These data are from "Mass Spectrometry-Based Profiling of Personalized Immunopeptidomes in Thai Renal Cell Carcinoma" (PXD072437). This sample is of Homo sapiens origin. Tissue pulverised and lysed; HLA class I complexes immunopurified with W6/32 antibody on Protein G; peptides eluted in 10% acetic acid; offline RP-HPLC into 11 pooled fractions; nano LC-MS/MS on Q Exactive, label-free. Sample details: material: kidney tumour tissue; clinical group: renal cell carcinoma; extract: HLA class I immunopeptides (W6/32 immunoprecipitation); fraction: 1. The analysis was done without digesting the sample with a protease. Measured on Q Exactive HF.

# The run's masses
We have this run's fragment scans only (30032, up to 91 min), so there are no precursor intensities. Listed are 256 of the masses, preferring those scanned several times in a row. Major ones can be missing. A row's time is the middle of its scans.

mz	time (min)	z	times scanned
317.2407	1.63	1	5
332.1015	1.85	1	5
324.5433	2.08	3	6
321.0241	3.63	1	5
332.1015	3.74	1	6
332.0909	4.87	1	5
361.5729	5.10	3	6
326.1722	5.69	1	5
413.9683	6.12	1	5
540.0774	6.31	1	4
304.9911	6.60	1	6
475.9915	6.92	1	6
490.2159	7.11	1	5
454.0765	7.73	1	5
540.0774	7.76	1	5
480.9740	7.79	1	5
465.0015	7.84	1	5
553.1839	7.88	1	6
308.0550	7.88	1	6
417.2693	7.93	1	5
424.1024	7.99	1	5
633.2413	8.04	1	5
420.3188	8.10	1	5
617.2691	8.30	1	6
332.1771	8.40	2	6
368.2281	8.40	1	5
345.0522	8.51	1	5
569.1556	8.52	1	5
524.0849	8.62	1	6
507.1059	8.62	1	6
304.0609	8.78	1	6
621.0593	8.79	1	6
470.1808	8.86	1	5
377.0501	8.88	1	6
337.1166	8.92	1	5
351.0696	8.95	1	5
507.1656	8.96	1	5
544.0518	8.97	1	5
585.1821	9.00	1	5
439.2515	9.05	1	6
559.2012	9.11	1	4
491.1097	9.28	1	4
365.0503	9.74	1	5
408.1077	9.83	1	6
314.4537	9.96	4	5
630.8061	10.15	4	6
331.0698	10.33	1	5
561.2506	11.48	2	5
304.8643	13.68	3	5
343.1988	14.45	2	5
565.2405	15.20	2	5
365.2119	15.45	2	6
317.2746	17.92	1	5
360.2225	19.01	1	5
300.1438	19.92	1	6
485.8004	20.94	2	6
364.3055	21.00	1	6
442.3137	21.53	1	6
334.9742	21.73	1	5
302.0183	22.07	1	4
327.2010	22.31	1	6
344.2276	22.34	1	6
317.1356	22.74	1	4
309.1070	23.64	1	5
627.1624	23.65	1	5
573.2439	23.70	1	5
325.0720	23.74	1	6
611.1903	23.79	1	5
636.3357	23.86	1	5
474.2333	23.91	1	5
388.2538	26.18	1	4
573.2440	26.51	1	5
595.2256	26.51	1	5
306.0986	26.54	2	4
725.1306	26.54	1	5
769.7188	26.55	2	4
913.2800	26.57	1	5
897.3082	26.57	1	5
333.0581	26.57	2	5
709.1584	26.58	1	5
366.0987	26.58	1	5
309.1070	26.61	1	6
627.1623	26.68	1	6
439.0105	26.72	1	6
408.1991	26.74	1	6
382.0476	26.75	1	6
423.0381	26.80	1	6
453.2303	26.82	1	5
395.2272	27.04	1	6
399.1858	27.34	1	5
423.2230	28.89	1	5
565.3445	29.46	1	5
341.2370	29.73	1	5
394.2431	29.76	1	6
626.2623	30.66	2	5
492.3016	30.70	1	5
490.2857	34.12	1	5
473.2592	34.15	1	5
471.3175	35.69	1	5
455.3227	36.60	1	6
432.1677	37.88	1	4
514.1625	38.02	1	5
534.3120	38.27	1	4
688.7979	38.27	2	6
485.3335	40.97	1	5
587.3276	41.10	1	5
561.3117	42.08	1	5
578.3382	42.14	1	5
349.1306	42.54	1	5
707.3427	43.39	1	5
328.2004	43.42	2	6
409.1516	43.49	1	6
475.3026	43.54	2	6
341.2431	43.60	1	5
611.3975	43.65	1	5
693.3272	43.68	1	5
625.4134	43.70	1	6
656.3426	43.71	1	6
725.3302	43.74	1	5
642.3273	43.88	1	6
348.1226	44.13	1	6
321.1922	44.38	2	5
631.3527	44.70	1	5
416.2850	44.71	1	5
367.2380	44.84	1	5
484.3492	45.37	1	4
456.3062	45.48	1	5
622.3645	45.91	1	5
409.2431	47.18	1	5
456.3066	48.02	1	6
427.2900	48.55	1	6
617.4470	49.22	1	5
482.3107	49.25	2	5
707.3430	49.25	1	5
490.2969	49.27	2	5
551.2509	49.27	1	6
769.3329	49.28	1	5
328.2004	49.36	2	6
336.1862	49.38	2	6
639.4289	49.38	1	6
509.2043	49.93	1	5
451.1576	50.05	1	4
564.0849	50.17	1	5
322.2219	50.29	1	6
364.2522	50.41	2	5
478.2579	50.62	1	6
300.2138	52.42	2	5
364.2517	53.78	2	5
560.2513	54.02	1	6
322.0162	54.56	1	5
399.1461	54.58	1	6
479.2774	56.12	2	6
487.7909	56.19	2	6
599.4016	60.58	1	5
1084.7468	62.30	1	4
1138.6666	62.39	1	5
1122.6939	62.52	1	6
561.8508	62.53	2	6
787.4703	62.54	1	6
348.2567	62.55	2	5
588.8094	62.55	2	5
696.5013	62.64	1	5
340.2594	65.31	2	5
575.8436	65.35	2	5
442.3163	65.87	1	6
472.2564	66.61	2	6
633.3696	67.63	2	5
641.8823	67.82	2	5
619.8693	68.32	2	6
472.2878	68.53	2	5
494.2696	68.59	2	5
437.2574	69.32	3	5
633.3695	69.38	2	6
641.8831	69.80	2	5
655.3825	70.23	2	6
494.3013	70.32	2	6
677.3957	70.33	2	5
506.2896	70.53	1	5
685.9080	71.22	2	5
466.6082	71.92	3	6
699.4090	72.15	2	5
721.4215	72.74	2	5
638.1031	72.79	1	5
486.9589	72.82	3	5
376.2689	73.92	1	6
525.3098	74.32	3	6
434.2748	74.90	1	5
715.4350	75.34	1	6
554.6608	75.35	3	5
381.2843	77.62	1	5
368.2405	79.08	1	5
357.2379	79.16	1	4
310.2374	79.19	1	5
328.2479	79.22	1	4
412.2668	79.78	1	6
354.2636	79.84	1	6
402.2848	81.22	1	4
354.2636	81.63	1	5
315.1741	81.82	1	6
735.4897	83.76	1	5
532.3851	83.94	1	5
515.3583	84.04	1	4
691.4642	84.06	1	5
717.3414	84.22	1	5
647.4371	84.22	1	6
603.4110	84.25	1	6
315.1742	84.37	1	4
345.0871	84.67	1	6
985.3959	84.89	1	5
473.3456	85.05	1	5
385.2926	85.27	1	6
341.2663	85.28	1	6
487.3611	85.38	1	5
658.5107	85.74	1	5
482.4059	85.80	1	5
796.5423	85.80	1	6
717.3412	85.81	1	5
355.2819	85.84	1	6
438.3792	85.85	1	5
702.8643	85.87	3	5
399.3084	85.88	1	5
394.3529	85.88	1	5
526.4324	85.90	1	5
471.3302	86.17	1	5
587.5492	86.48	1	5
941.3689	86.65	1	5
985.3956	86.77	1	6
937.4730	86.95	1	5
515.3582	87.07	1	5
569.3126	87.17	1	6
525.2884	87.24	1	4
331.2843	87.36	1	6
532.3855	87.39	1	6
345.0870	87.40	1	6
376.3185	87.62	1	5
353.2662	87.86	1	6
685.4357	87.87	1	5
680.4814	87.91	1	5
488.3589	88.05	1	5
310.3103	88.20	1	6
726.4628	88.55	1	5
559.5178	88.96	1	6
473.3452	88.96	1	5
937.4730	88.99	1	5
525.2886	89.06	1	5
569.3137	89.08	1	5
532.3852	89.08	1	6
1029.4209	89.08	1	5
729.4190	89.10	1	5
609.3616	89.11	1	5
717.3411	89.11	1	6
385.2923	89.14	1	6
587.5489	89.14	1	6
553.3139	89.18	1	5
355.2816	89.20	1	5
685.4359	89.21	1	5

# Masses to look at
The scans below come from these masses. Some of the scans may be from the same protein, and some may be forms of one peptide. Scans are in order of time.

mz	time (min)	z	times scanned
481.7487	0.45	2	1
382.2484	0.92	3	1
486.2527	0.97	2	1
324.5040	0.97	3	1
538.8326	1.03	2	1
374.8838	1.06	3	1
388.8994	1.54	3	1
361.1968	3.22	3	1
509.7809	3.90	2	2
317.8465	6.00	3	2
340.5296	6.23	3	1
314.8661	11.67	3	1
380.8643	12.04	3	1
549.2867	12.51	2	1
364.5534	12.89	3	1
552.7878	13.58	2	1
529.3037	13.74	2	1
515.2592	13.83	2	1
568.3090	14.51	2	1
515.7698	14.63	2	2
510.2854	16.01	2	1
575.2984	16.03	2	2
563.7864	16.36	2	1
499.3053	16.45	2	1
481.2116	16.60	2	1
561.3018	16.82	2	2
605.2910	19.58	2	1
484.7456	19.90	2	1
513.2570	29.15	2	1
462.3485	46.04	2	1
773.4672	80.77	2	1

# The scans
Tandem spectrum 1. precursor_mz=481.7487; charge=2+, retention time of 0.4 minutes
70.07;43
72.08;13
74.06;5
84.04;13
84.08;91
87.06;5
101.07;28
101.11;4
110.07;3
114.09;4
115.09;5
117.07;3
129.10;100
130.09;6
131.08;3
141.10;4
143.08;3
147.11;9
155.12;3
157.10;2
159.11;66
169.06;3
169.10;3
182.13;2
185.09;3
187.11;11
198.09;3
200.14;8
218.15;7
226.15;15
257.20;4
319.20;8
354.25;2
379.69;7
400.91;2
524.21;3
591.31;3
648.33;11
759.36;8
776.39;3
Fragment matches: imm V 72.08; imm T 74.06; imm Q-NH3 84.04; imm K-NH3 84.08; imm Q 101.07; imm K 101.11; y(1)-H2O 129.10; y(1)-NH3 130.09; y(1) 147.11; a(2) 159.11; b(2)-H2O 169.10; b(2) 187.11; y(2)-H2O 200.14; y(2) 218.15; y(3) 319.20; y(8)-H2O²⁺ 379.69; y(6) 591.31; y(7) 648.33; y(8)-NH3 759.36; y(8) 776.39
First choice: SVQGGSQTAK - almost certain, 99%

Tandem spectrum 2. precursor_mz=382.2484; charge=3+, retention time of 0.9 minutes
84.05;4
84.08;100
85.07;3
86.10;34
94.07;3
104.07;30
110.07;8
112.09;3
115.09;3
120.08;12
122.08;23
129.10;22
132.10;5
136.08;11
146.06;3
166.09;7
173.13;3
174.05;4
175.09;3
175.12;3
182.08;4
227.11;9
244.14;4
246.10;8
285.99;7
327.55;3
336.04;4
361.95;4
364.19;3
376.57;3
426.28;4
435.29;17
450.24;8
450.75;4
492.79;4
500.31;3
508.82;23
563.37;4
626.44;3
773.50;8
Fragment matches: imm K-NH3 84.08; imm L/I 86.10; imm R-NH3 112.09; imm F 120.08; y(1) 166.09; precursor-NH3³⁺ 376.57; y(8)-NH3²⁺ 500.31; y(8)²⁺ 508.82; y(4) 563.37; y(6) 773.50
First choice: KSRPIIKRF - almost certain, 98%

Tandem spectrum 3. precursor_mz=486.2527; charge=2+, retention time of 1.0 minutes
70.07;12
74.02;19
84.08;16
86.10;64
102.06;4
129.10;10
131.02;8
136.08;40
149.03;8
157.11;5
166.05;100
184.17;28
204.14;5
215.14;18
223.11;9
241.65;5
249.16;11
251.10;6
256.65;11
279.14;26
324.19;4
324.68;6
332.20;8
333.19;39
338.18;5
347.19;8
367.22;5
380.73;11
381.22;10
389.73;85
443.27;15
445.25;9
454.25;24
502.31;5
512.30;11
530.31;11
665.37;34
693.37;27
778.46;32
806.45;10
Fragment matches: imm K-NH3 84.08; imm L/I 86.10; y(1)-CH4SO 102.06; imm Y 136.08; y(1) 166.05; y(2)-CH4SO 215.14; int. SY-CO 223.11; int. SY 251.10; b(5)-H2O²⁺ 256.65; y(2) 279.14; b(6)-H2O²⁺ 338.18; b(6)²⁺ 347.19; b(4) 443.27; precursor-CH4SO²⁺ 454.25; a(5) 502.31; b(5)-H2O 512.30; b(5) 530.31; a(6) 665.37; b(6) 693.37; a(7) 778.46; b(7) 806.45
First choice: RTGKSYLM(ox) - almost certain, 99%

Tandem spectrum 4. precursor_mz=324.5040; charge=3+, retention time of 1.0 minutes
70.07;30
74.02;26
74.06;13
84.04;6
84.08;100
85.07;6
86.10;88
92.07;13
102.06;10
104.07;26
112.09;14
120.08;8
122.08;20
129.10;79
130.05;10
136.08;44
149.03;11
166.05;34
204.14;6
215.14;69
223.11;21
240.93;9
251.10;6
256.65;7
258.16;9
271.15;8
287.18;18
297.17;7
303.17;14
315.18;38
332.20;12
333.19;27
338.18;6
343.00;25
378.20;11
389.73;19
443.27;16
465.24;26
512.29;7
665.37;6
Fragment matches: imm T 74.06; imm K-NH3 84.08; imm L/I 86.10; y(1)-CH4SO 102.06; imm R-NH3 112.09; imm Y 136.08; y(1) 166.05; y(2)-CH4SO 215.14; b(5)-H2O²⁺ 256.65; b(2) 258.16; a(3) 287.18; b(3)-H2O 297.17; precursor-CH4SO³⁺ 303.17; b(3) 315.18; b(6)-H2O²⁺ 338.18; y(3)-CH4SO 378.20; b(4) 443.27; y(4)-CH4SO 465.24; b(5)-H2O 512.29
First choice: RTGKSYLM(ox) - almost certain, 98%

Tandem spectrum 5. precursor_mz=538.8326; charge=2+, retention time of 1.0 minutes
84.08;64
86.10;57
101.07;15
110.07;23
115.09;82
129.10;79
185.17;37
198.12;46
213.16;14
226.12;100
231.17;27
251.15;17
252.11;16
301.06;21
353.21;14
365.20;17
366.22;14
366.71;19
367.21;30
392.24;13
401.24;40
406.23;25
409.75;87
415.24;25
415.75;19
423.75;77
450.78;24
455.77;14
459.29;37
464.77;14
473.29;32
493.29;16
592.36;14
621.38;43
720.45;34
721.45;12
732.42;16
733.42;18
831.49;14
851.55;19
Fragment matches: imm K-NH3 84.08; imm L/I 86.10; imm Q 101.07; imm H 110.07; a(2) 198.12; y(2)-H2O 213.16; b(2) 226.12; y(2) 231.17; int. NHL 365.20; b(6)²⁺ 367.21; b(7)-NH3²⁺ 415.24; b(7)²⁺ 423.75; b(8)-NH3²⁺ 464.77; b(8)²⁺ 473.29; int. KNHL 493.29; b(6) 733.42; y(7) 851.55
First choice: PQKKNHLVL - highly likely, 95%

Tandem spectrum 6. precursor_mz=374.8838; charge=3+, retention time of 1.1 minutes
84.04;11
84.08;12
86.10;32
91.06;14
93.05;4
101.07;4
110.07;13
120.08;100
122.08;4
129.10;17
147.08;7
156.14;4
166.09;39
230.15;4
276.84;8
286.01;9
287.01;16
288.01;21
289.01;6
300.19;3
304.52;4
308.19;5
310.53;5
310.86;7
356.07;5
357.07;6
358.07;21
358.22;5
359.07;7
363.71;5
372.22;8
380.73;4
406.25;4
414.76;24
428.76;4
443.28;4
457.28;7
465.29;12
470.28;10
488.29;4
Fragment matches: imm Q-NH3 84.04; imm K-NH3 84.08; imm L/I 86.10; imm Q 101.07; imm F 120.08; a(2) 147.08; y(1) 166.09; b(5)²⁺ 308.19; b(6)-NH3²⁺ 363.71; b(6)²⁺ 372.22; b(7)²⁺ 428.76; b(8)-H2O²⁺ 470.28
First choice: SSRRKQLTF - more likely than not, 80%; alternatively something unlisted - less likely, 20%

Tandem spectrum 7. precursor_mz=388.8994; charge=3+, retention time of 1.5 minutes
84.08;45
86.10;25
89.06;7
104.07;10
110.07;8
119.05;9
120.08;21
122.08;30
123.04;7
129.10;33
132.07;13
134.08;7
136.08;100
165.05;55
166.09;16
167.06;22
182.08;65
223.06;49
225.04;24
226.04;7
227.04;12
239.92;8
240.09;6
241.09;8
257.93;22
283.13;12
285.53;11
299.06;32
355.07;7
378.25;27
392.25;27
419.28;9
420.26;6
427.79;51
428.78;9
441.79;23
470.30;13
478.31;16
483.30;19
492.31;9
Fragment matches: imm K-NH3 84.08; imm L/I 86.10; imm Y 136.08; y(1) 182.08; y(2) 283.13; b(7)²⁺ 392.25; b(8)²⁺ 441.79; b(9)-H2O²⁺ 483.30; b(9)²⁺ 492.31
First choice: RSRKLAAVTY - highly likely, 90%

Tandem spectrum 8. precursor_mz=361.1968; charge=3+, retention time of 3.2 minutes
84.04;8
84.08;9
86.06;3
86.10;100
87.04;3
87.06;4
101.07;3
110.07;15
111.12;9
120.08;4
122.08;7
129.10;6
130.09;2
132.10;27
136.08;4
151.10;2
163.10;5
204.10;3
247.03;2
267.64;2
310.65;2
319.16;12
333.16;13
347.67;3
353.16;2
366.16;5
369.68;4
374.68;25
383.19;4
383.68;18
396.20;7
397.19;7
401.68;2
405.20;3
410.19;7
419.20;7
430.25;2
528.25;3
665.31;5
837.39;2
Fragment matches: imm E-H2O 84.04; imm L/I 86.10; a(1) 87.06; imm Q 101.07; imm H 110.07; y(1) 132.10; b(5)²⁺ 333.16; b(6)-H2O²⁺ 374.68; b(6)²⁺ 383.68; b(7)-H2O²⁺ 410.19; b(7)²⁺ 419.20; b(4) 528.25; b(5) 665.31; b(7) 837.39
First choice: NQREHTALL - almost certain, 99%

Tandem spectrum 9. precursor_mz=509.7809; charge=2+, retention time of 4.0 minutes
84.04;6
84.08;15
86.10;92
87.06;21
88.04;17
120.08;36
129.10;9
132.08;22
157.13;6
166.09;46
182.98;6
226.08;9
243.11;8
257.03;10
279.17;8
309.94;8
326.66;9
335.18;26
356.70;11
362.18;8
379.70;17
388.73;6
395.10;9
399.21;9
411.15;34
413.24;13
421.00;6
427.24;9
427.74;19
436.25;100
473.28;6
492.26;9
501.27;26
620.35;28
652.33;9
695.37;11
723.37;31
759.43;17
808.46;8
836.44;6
Fragment matches: imm Q-NH3 84.04; imm L/I 86.10; a(1) 87.06; imm F 120.08; y(1) 166.09; b(2)-NH3 226.08; b(2) 243.11; y(2) 279.17; b(6)-NH3²⁺ 326.66; b(6)²⁺ 335.18; b(7)-NH3²⁺ 362.18; y(7)²⁺ 388.73; b(3) 399.21; b(8)²⁺ 427.24; precursor-NH3²⁺ 501.27; y(6) 620.35; b(6)-NH3 652.33; b(7)-NH3 723.37; y(7)-NH3 759.43; b(8)-NH3 836.44
First choice: NQRGGRALF - highly likely, 90%

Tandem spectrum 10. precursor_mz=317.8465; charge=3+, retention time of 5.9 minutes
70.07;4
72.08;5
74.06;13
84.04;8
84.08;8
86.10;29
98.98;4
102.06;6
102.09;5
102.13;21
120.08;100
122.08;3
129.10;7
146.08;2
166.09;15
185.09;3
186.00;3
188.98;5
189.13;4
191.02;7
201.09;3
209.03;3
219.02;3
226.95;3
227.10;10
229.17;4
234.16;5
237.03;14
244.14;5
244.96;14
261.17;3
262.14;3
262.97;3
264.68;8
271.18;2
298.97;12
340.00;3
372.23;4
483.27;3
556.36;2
Fragment matches: imm T 74.06; imm E-H2O 84.04; imm K-NH3 84.08; imm L/I 86.10; imm E 102.06; imm F 120.08; y(1) 166.09; int. AE 201.09; b(4)-H2O²⁺ 234.16; b(2) 244.14; b(3) 372.23; b(5) 556.36
First choice: RSKIAETF - highly likely, 90%

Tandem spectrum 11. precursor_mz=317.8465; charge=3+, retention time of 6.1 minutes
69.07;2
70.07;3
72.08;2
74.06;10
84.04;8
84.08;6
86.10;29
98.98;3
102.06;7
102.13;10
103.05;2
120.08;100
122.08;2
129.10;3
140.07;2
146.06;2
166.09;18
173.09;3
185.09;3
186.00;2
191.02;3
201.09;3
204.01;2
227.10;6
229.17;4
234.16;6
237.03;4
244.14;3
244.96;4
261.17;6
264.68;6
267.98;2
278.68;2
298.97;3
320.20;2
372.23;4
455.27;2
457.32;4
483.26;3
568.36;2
The same precursor as scan 10 and at about the same time. Shared peaks include that scan's b(2), b(3) and y(1).
Fragment matches: imm T 74.06; imm E-H2O 84.04; imm K-NH3 84.08; imm L/I 86.10; imm E 102.06; imm F 120.08; y(1) 166.09; int. AE-CO 173.09; int. AE 201.09; b(4)-H2O²⁺ 234.16; b(2) 244.14; b(5)²⁺ 278.68; b(3) 372.23
First choice: RSKIAETF - highly likely, 90%

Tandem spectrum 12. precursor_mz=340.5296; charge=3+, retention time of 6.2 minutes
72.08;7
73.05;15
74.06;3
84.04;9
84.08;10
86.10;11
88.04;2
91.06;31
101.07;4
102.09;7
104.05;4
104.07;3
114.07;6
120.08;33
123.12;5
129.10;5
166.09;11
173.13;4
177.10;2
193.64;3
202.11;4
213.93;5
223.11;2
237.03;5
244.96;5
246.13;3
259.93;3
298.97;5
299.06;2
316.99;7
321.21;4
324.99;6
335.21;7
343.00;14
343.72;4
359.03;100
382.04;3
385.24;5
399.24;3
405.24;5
Fragment matches: imm T 74.06; imm Q-NH3 84.04; imm L/I 86.10; imm Q 101.07; imm F 120.08; y(1) 166.09; y(2) 223.11; b(6)²⁺ 335.21; b(7)²⁺ 399.24
First choice: RTRIAAQGF - about even, 55%; alternatively something unlisted - about even, 45%

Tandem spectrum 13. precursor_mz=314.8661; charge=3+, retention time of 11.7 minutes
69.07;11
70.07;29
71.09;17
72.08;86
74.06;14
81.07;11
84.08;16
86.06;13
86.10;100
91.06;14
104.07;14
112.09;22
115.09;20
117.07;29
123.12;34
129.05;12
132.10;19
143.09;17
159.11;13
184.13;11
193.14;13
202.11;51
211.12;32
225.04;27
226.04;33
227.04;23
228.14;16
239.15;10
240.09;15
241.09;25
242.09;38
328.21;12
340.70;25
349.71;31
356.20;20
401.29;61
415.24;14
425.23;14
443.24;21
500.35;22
Fragment matches: imm V 72.08; imm L/I 86.10; imm R-NH3 112.09; y(1) 132.10; b(2)-NH3 211.12; b(2) 228.14; a(4) 328.21; b(7)-H2O²⁺ 340.70; b(7)²⁺ 349.71; b(4) 356.20; y(3) 401.29; a(5) 415.24; b(5)-H2O 425.23; b(5) 443.24; y(4) 500.35
First choice: ARAGSVRLI - almost certain, 99%

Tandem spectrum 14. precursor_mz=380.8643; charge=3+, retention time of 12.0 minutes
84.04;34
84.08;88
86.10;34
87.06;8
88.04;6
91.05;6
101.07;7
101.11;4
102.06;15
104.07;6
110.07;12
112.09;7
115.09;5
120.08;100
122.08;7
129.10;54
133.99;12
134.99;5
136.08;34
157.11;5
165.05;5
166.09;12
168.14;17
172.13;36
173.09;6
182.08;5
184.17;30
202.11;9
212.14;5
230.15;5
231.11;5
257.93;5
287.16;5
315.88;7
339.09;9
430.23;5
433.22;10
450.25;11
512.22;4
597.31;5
Fragment matches: imm E-H2O 84.04; imm K-NH3 84.08; imm N 87.06; imm Q 101.07; a(1) 101.11; imm E 102.06; imm R-NH3 112.09; imm F 120.08; y(1) 166.09; b(2)-H2O 212.14; b(2) 230.15; b(4) 430.23; y(3)-NH3 433.22; y(3) 450.25; y(4) 597.31
First choice: KTAENFRQF - almost certain, 99%

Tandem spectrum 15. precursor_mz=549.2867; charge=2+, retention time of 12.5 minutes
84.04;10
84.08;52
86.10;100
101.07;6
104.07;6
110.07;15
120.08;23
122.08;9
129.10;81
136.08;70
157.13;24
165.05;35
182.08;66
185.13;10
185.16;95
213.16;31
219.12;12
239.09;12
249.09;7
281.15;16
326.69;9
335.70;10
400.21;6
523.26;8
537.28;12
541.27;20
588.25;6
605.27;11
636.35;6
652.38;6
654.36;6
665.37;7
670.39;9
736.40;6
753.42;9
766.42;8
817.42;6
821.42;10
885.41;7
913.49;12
Fragment matches: imm K-NH3 84.08; imm L/I 86.10; imm Y 136.08; y(1) 182.08; a(2) 185.16; b(2) 213.16; int. TM(ox) 249.09; y(2) 281.15; b(6)²⁺ 335.70; b(7)-H2O²⁺ 400.21; b(6)-H2O 652.38; b(6) 670.39; b(7)-CH4SO 753.42; b(7) 817.42; y(7)-CH4SO 821.42; y(7) 885.41
First choice: VLKNNTM(ox)VY - almost certain, 99%

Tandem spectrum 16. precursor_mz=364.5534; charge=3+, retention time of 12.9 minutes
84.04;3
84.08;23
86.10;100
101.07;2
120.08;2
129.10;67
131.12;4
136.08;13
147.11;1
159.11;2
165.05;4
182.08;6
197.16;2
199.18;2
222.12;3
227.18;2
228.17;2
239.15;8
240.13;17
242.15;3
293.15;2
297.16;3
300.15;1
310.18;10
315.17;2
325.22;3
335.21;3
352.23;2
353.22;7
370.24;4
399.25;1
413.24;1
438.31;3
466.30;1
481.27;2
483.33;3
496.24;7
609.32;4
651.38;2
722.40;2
Fragment matches: imm E-H2O 84.04; imm K-NH3 84.08; imm L/I 86.10; imm Q 101.07; b(2)-H2O²⁺ 120.08; imm Y 136.08; y(1) 182.08; int. IL-CO 199.18; int. IL 227.18; b(2)-H2O 239.15; b(2)-NH3 240.13; int. QI 242.15; y(2)-NH3 293.15; int. LEG 300.15; y(2) 310.18; b(3)-H2O 352.23; b(3)-NH3 353.22; b(3) 370.24; int. ILEG 413.24; b(4)-NH3 466.30; b(4) 483.33; y(5) 609.32; b(6)-H2O 651.38; y(6) 722.40
First choice: KQILEGLKY - highly likely, 85%; alternatively something unlisted - less likely, 15%

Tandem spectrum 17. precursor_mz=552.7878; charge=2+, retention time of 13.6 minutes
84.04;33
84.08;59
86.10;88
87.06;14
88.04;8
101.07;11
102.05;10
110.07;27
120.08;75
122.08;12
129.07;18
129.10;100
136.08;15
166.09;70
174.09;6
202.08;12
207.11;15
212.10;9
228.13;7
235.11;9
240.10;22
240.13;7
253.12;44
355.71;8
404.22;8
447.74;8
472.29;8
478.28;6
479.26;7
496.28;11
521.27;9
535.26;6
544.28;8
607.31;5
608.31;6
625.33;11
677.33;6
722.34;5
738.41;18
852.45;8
Fragment matches: a(1) 84.04; imm K-NH3 84.08; imm L/I 86.10; imm N 87.06; imm Q 101.07; imm E 102.05; imm F 120.08; y(1) 166.09; int. NS-CO 174.09; int. NS 202.08; a(2) 212.10; int. LN 228.13; y(2)-H2O 235.11; b(2) 240.10; b(4)-NH3²⁺ 240.13; y(2) 253.12; b(4)-H2O 478.28; b(4)-NH3 479.26; b(4) 496.28; b(5)-H2O 607.31; b(5) 625.33; b(6) 738.41; b(7) 852.45
First choice: (pyro)-QQKKELNSF - almost certain, 99%

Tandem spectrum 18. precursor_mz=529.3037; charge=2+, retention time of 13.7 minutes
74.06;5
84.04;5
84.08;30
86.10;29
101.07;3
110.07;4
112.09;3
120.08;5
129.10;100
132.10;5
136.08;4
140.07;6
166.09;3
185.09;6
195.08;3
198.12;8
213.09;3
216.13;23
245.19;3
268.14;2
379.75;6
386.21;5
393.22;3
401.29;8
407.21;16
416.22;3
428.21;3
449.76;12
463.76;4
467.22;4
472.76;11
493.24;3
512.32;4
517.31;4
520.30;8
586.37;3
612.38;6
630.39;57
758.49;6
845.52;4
Fragment matches: imm T 74.06; a(1) 84.04; imm K-NH3 84.08; imm L/I 86.10; imm Q 101.07; imm R-NH3 112.09; y(1) 132.10; a(2) 185.09; b(2)-H2O 195.08; int. SK-H2O 198.12; b(2) 213.09; int. SK 216.13; y(2) 245.19; y(6)²⁺ 379.75; int. TQR 386.21; y(3) 401.29; b(7)²⁺ 407.21; b(4) 428.21; b(8)²⁺ 463.76; y(4)-NH3 512.32; precursor-H2O²⁺ 520.30; y(5)-H2O 612.38; y(5) 630.39; y(6) 758.49; y(7) 845.52
First choice: (pyro)-QTSKTQRLL - almost certain, 99%

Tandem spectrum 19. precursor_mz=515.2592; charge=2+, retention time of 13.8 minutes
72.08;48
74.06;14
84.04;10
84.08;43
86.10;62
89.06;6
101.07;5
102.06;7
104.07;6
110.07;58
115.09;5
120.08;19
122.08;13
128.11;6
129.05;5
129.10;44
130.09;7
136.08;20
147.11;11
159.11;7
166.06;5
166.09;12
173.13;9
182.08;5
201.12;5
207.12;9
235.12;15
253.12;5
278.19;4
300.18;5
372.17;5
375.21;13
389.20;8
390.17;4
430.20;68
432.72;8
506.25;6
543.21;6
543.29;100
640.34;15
Fragment matches: imm L/I 86.10; imm H 110.07; imm F 120.08; y(1) 166.09; int. PH-CO 207.12; int. PH 235.12; y(2) 253.12; y(3)-H2O 372.17; b(7)²⁺ 389.20; y(3) 390.17; b(4) 430.20; b(8)²⁺ 432.72; precursor-H2O²⁺ 506.25; b(5) 543.29; b(6) 640.34
First choice: RSADLPHSF - almost certain, 99%

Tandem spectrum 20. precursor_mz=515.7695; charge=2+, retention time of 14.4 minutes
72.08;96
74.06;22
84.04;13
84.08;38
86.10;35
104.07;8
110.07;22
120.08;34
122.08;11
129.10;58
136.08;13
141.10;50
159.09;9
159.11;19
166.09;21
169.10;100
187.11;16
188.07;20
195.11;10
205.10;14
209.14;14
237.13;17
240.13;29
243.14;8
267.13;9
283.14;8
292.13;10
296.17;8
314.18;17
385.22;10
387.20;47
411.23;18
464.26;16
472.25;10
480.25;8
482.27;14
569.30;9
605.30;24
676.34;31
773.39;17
Fragment matches: imm V 72.08; imm K-NH3 84.08; imm W 159.09; a(2) 159.11; b(2)-H2O 169.10; b(2) 187.11; y(1) 205.10; b(3)-H2O 240.13; int. GGK 243.14; int. PAGG 283.14; y(2) 292.13; int. AGGK 314.18; y(8)²⁺ 387.20; int. PAGGK 411.23; int. PAGGKA 482.27; y(6) 605.30; y(7) 676.34; y(8) 773.39
First choice: VSAPAGGKASW - almost certain, 99%

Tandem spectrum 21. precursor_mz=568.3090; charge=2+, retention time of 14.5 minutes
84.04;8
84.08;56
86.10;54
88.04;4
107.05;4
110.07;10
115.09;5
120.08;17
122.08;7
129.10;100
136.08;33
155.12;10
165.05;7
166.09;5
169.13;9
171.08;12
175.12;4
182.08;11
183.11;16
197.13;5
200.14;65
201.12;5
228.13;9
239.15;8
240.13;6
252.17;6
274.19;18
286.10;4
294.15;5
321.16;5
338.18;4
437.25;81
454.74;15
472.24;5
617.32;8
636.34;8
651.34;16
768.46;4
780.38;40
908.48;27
Fragment matches: imm E-H2O 84.04; imm K-NH3 84.08; imm L/I 86.10; imm D 88.04; imm Y 136.08; y(1) 182.08; a(2) 200.14; b(2) 228.13; y(2)-NH3 321.16; y(2) 338.18; y(3) 437.25; y(7)²⁺ 454.74; int. KEVD 472.24; y(5) 651.34; y(6) 780.38; y(7) 908.48
First choice: NLKEVDVRY - highly likely, 95%

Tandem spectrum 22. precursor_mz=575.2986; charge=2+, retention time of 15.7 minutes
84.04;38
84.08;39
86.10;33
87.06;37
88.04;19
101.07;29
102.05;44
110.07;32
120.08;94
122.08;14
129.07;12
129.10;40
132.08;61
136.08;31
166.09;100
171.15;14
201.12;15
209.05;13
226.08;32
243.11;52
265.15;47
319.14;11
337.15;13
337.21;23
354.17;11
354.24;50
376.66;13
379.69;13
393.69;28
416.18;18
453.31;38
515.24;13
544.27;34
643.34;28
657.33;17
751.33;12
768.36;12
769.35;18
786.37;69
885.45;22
Fragment matches: imm E-H2O 84.04; imm K-NH3 84.08; a(1) 87.06; imm Q 101.07; imm E 102.05; imm F 120.08; y(1) 166.09; b(2)-NH3 226.08; b(2) 243.11; y(2) 265.15; b(3)-NH3 354.17; b(7)²⁺ 393.69; int. TGQE 416.18; b(6) 657.33; b(7)-H2O 768.36; b(7)-NH3 769.35; b(7) 786.37; b(8) 885.45
First choice: NQKTGQEVVF - almost certain, 99%

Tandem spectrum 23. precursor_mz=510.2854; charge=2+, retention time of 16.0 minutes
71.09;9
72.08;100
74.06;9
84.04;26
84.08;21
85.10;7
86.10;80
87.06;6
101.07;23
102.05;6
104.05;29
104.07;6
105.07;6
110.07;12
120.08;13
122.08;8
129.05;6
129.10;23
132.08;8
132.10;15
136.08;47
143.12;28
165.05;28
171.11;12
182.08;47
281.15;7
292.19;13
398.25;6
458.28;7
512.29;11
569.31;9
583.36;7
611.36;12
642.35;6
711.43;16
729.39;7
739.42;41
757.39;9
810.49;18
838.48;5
Fragment matches: imm V 72.08; imm Q-NH3 84.04; imm L/I 86.10; imm N 87.06; imm Q 101.07; imm Y 136.08; a(2) 143.12; b(2) 171.11; y(1) 182.08; y(2) 281.15; b(4) 398.25; b(5) 512.29; a(6) 583.36; b(6) 611.36; a(7) 711.43; b(7) 739.42; a(8) 810.49; b(8) 838.48
First choice: GLARNVQVY - almost certain, 99%

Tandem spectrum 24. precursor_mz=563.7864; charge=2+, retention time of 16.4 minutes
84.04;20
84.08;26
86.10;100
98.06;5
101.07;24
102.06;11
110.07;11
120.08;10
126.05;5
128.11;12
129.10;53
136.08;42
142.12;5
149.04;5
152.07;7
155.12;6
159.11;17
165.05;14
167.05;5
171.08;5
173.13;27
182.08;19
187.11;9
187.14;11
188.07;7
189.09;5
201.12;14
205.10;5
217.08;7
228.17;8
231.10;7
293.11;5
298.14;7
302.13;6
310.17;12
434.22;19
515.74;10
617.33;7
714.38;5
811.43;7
Fragment matches: imm K-NH3 84.08; imm Y 136.08; a(2) 173.13; y(1) 182.08; b(2) 201.12; b(3)-H2O 298.14; int. VSD 302.13; y(2) 310.17; y(7) 811.43
First choice: VTDTVSDVKY - highly likely, 90%

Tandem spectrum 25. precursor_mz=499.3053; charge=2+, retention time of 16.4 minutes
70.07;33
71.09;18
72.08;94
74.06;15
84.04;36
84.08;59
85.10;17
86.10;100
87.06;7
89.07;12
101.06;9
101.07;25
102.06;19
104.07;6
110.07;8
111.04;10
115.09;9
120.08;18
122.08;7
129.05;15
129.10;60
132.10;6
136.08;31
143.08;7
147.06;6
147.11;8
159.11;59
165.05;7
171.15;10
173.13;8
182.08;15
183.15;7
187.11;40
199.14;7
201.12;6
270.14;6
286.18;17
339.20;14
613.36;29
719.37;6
Fragment matches: imm P 70.07; imm V 72.08; imm Q-NH3 84.04; imm K-NH3 84.08; imm L/I 86.10; imm Q 101.07; y(1)-H2O 129.10; y(1) 147.11; a(2) 159.11; int. VV-CO 171.15; b(2) 187.11; int. VV 199.14; b(3) 286.18; int. PLQ 339.20; y(5) 613.36
First choice: SVVVPLQQK - highly likely, 90%

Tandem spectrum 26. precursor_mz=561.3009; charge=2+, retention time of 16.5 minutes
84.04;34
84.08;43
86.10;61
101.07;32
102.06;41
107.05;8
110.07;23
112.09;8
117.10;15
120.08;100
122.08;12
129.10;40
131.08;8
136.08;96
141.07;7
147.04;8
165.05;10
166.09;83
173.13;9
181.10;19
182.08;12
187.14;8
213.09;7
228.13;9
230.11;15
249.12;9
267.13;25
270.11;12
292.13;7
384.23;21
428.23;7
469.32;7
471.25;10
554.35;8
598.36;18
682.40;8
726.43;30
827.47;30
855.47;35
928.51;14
Fragment matches: imm E-H2O 84.04; imm L/I 86.10; imm Q 101.07; imm E 102.06; imm R-NH3 112.09; imm F 120.08; y(1) 166.09; b(2) 228.13; int. TQ 230.11; y(2)-H2O 249.12; y(2) 267.13; b(3) 384.23; b(7)²⁺ 428.23; b(5) 598.36; b(6) 726.43; a(7) 827.47; b(7) 855.47
First choice: VQRITQETF - almost certain, 99%

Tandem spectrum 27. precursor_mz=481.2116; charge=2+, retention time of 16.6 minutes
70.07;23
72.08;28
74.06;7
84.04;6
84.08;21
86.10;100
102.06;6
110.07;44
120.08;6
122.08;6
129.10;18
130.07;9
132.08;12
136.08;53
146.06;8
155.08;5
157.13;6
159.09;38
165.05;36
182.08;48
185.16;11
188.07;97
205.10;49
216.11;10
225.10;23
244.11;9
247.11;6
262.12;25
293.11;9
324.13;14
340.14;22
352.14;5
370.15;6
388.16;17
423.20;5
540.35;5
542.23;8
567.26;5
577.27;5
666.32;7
Fragment matches: imm P 70.07; imm H 110.07; imm Y 136.08; imm W 159.09; y(1) 205.10; b(2) 225.10; y(2)-H2O 244.11; y(2) 262.12; b(3)-H2O 370.15; b(3) 388.16; b(5) 542.23
First choice: HSYPGASGW - almost certain, 99%

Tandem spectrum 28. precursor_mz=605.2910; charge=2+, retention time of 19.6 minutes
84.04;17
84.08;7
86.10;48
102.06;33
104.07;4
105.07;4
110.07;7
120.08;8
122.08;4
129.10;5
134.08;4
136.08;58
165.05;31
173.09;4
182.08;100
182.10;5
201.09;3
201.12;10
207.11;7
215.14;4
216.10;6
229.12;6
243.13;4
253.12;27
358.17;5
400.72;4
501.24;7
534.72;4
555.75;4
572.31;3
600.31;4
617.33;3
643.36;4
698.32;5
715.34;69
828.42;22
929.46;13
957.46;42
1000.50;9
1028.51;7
Fragment matches: imm E-H2O 84.04; imm L/I 86.10; imm E 102.06; imm Y 136.08; int. EA-CO 173.09; y(1) 182.08; int. EA 201.09; int. EV-CO 201.12; int. LE-CO 215.14; b(2) 216.10; int. EV 229.12; int. LE 243.13; y(2) 253.12; b(6)²⁺ 358.17; b(4) 501.24; a(5) 572.31; b(5) 600.31; b(6)-NH3 698.32; b(6) 715.34; b(7) 828.42; a(8) 929.46; b(8) 957.46; b(9) 1028.51
First choice: SQREVDLEAY - almost certain, 99%

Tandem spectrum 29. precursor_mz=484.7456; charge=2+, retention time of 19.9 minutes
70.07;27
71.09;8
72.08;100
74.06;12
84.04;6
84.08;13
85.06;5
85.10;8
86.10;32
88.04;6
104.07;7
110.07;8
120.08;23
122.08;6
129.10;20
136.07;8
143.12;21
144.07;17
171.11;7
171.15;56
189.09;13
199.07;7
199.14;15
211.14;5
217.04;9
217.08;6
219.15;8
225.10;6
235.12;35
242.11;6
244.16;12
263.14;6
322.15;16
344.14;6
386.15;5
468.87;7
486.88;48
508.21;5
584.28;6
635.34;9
Fragment matches: nothing assigned
First choice: unidentified

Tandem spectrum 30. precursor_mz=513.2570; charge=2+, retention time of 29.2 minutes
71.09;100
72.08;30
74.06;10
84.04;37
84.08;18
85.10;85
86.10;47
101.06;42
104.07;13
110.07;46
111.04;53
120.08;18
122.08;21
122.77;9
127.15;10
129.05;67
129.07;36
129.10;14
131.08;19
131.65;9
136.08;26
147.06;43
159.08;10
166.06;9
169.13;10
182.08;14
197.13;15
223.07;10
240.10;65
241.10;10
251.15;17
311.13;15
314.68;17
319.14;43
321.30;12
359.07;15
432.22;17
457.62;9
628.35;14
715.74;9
Fragment matches: imm V 72.08; a(1) 84.04; imm L/I 86.10; imm H 110.07; imm Y 136.08; y(1) 182.08; b(2)-NH3 223.07; b(2) 240.10; b(3) 311.13; y(5)²⁺ 314.68; y(2) 319.14; y(3) 432.22; y(5) 628.35
First choice: (pyro)-QQASPVIHY - almost certain, 99%

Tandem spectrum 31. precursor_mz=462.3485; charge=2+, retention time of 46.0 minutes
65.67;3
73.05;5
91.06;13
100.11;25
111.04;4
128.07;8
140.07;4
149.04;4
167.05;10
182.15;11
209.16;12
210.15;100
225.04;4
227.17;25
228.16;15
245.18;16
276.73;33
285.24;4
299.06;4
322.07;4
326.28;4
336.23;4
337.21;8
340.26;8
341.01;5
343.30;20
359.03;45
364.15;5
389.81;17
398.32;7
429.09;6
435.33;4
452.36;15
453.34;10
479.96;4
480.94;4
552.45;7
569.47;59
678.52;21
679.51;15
Fragment matches: b(2)-H2O 209.16; b(2) 227.17; y(2) 245.18; b(3) 340.26; b(4)-H2O 435.33; b(4) 453.34; b(6) 679.51
First choice: LLLLLLLL - less likely, 5%; alternatively ILLLLLLL - less likely, 5%; alternatively LLILLLLL - less likely, 5%; alternatively LILLLLLL - less likely, 5%; alternatively something unlisted - more likely than not, 80%
Mass alone cannot separate the I and L versions.

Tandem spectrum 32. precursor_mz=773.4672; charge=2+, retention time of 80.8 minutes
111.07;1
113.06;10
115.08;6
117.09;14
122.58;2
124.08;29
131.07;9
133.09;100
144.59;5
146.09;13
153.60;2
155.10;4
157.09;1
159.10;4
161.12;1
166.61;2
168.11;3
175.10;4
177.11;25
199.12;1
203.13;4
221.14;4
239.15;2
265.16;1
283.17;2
Fragment matches: nothing assigned
First choice: none found

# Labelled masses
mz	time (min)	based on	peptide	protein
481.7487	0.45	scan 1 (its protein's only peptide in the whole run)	SVQGGSQTAK	FGD5 (rests on one peptide)
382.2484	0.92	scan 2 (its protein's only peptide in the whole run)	KSRPIIKRF	HECW1 (or a close relative) (rests on one peptide)
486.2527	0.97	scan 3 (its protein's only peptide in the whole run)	RTGKSYLM(ox)	GBP1 (or a close relative) (rests on one peptide)
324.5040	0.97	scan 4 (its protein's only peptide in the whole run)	RTGKSYLM(ox)	GBP1 (or a close relative) (rests on one peptide)
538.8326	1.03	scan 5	PQKKNHLVL	PARP14
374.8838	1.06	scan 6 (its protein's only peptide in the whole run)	SSRRKQLTF (uncertain)	THAP3, if the peptide is right (rests on one peptide)
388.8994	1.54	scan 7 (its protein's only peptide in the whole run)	RSRKLAAVTY	SEPTIN7 (rests on one peptide)
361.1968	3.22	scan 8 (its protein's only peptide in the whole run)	NQREHTALL	RPL35A (rests on one peptide)
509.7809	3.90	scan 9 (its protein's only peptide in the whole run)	NQRGGRALF	FTL (rests on one peptide)
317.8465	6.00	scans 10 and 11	RSKIAETF	NUB1
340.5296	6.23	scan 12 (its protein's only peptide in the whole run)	RTRIAAQGF (uncertain)	HIGD2A, if the peptide is right (rests on one peptide)
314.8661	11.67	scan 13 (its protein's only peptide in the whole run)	ARAGSVRLI	TWF2 (rests on one peptide)
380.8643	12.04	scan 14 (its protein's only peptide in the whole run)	KTAENFRQF	PPIH (rests on one peptide)
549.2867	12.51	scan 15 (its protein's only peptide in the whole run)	VLKNNTM(ox)VY	RIC8B (rests on one peptide)
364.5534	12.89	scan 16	KQILEGLKY	-
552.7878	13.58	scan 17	(pyro)-QQKKELNSF	TAOK1
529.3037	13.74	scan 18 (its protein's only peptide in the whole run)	(pyro)-QTSKTQRLL	ARAP1 (rests on one peptide)
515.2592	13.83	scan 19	RSADLPHSF	FGD4
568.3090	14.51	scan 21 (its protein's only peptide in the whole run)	NLKEVDVRY	CMIP (rests on one peptide)
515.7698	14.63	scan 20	VSAPAGGKASW	SEMA4B
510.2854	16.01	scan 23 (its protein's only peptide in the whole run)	GLARNVQVY	COL12A1 (rests on one peptide)
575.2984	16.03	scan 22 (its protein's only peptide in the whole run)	NQKTGQEVVF	RPN2 (rests on one peptide)
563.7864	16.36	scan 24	VTDTVSDVKY	NEB
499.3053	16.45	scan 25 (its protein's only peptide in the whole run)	SVVVPLQQK	TCTN1 (rests on one peptide)
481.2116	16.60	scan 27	HSYPGASGW	TAOK1
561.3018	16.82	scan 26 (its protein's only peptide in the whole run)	VQRITQETF	CENPN (rests on one peptide)
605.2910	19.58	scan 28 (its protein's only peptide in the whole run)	SQREVDLEAY	TINAG (rests on one peptide)
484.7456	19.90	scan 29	unknown	-
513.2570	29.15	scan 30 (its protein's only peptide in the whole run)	(pyro)-QQASPVIHY	NFATC2 (rests on one peptide)
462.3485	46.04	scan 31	LLLLLLLL (only a guess)	SEMA4B (or a close relative), if the peptide is right
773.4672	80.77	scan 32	unknown	-

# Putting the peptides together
- Scans 17 and 27: 2 peptides of Serine/threonine-protein kinase TAO1 (TAOK1, Q7L7X3). These scans cover residues 543-551 and 902-910 of its 1001 residues.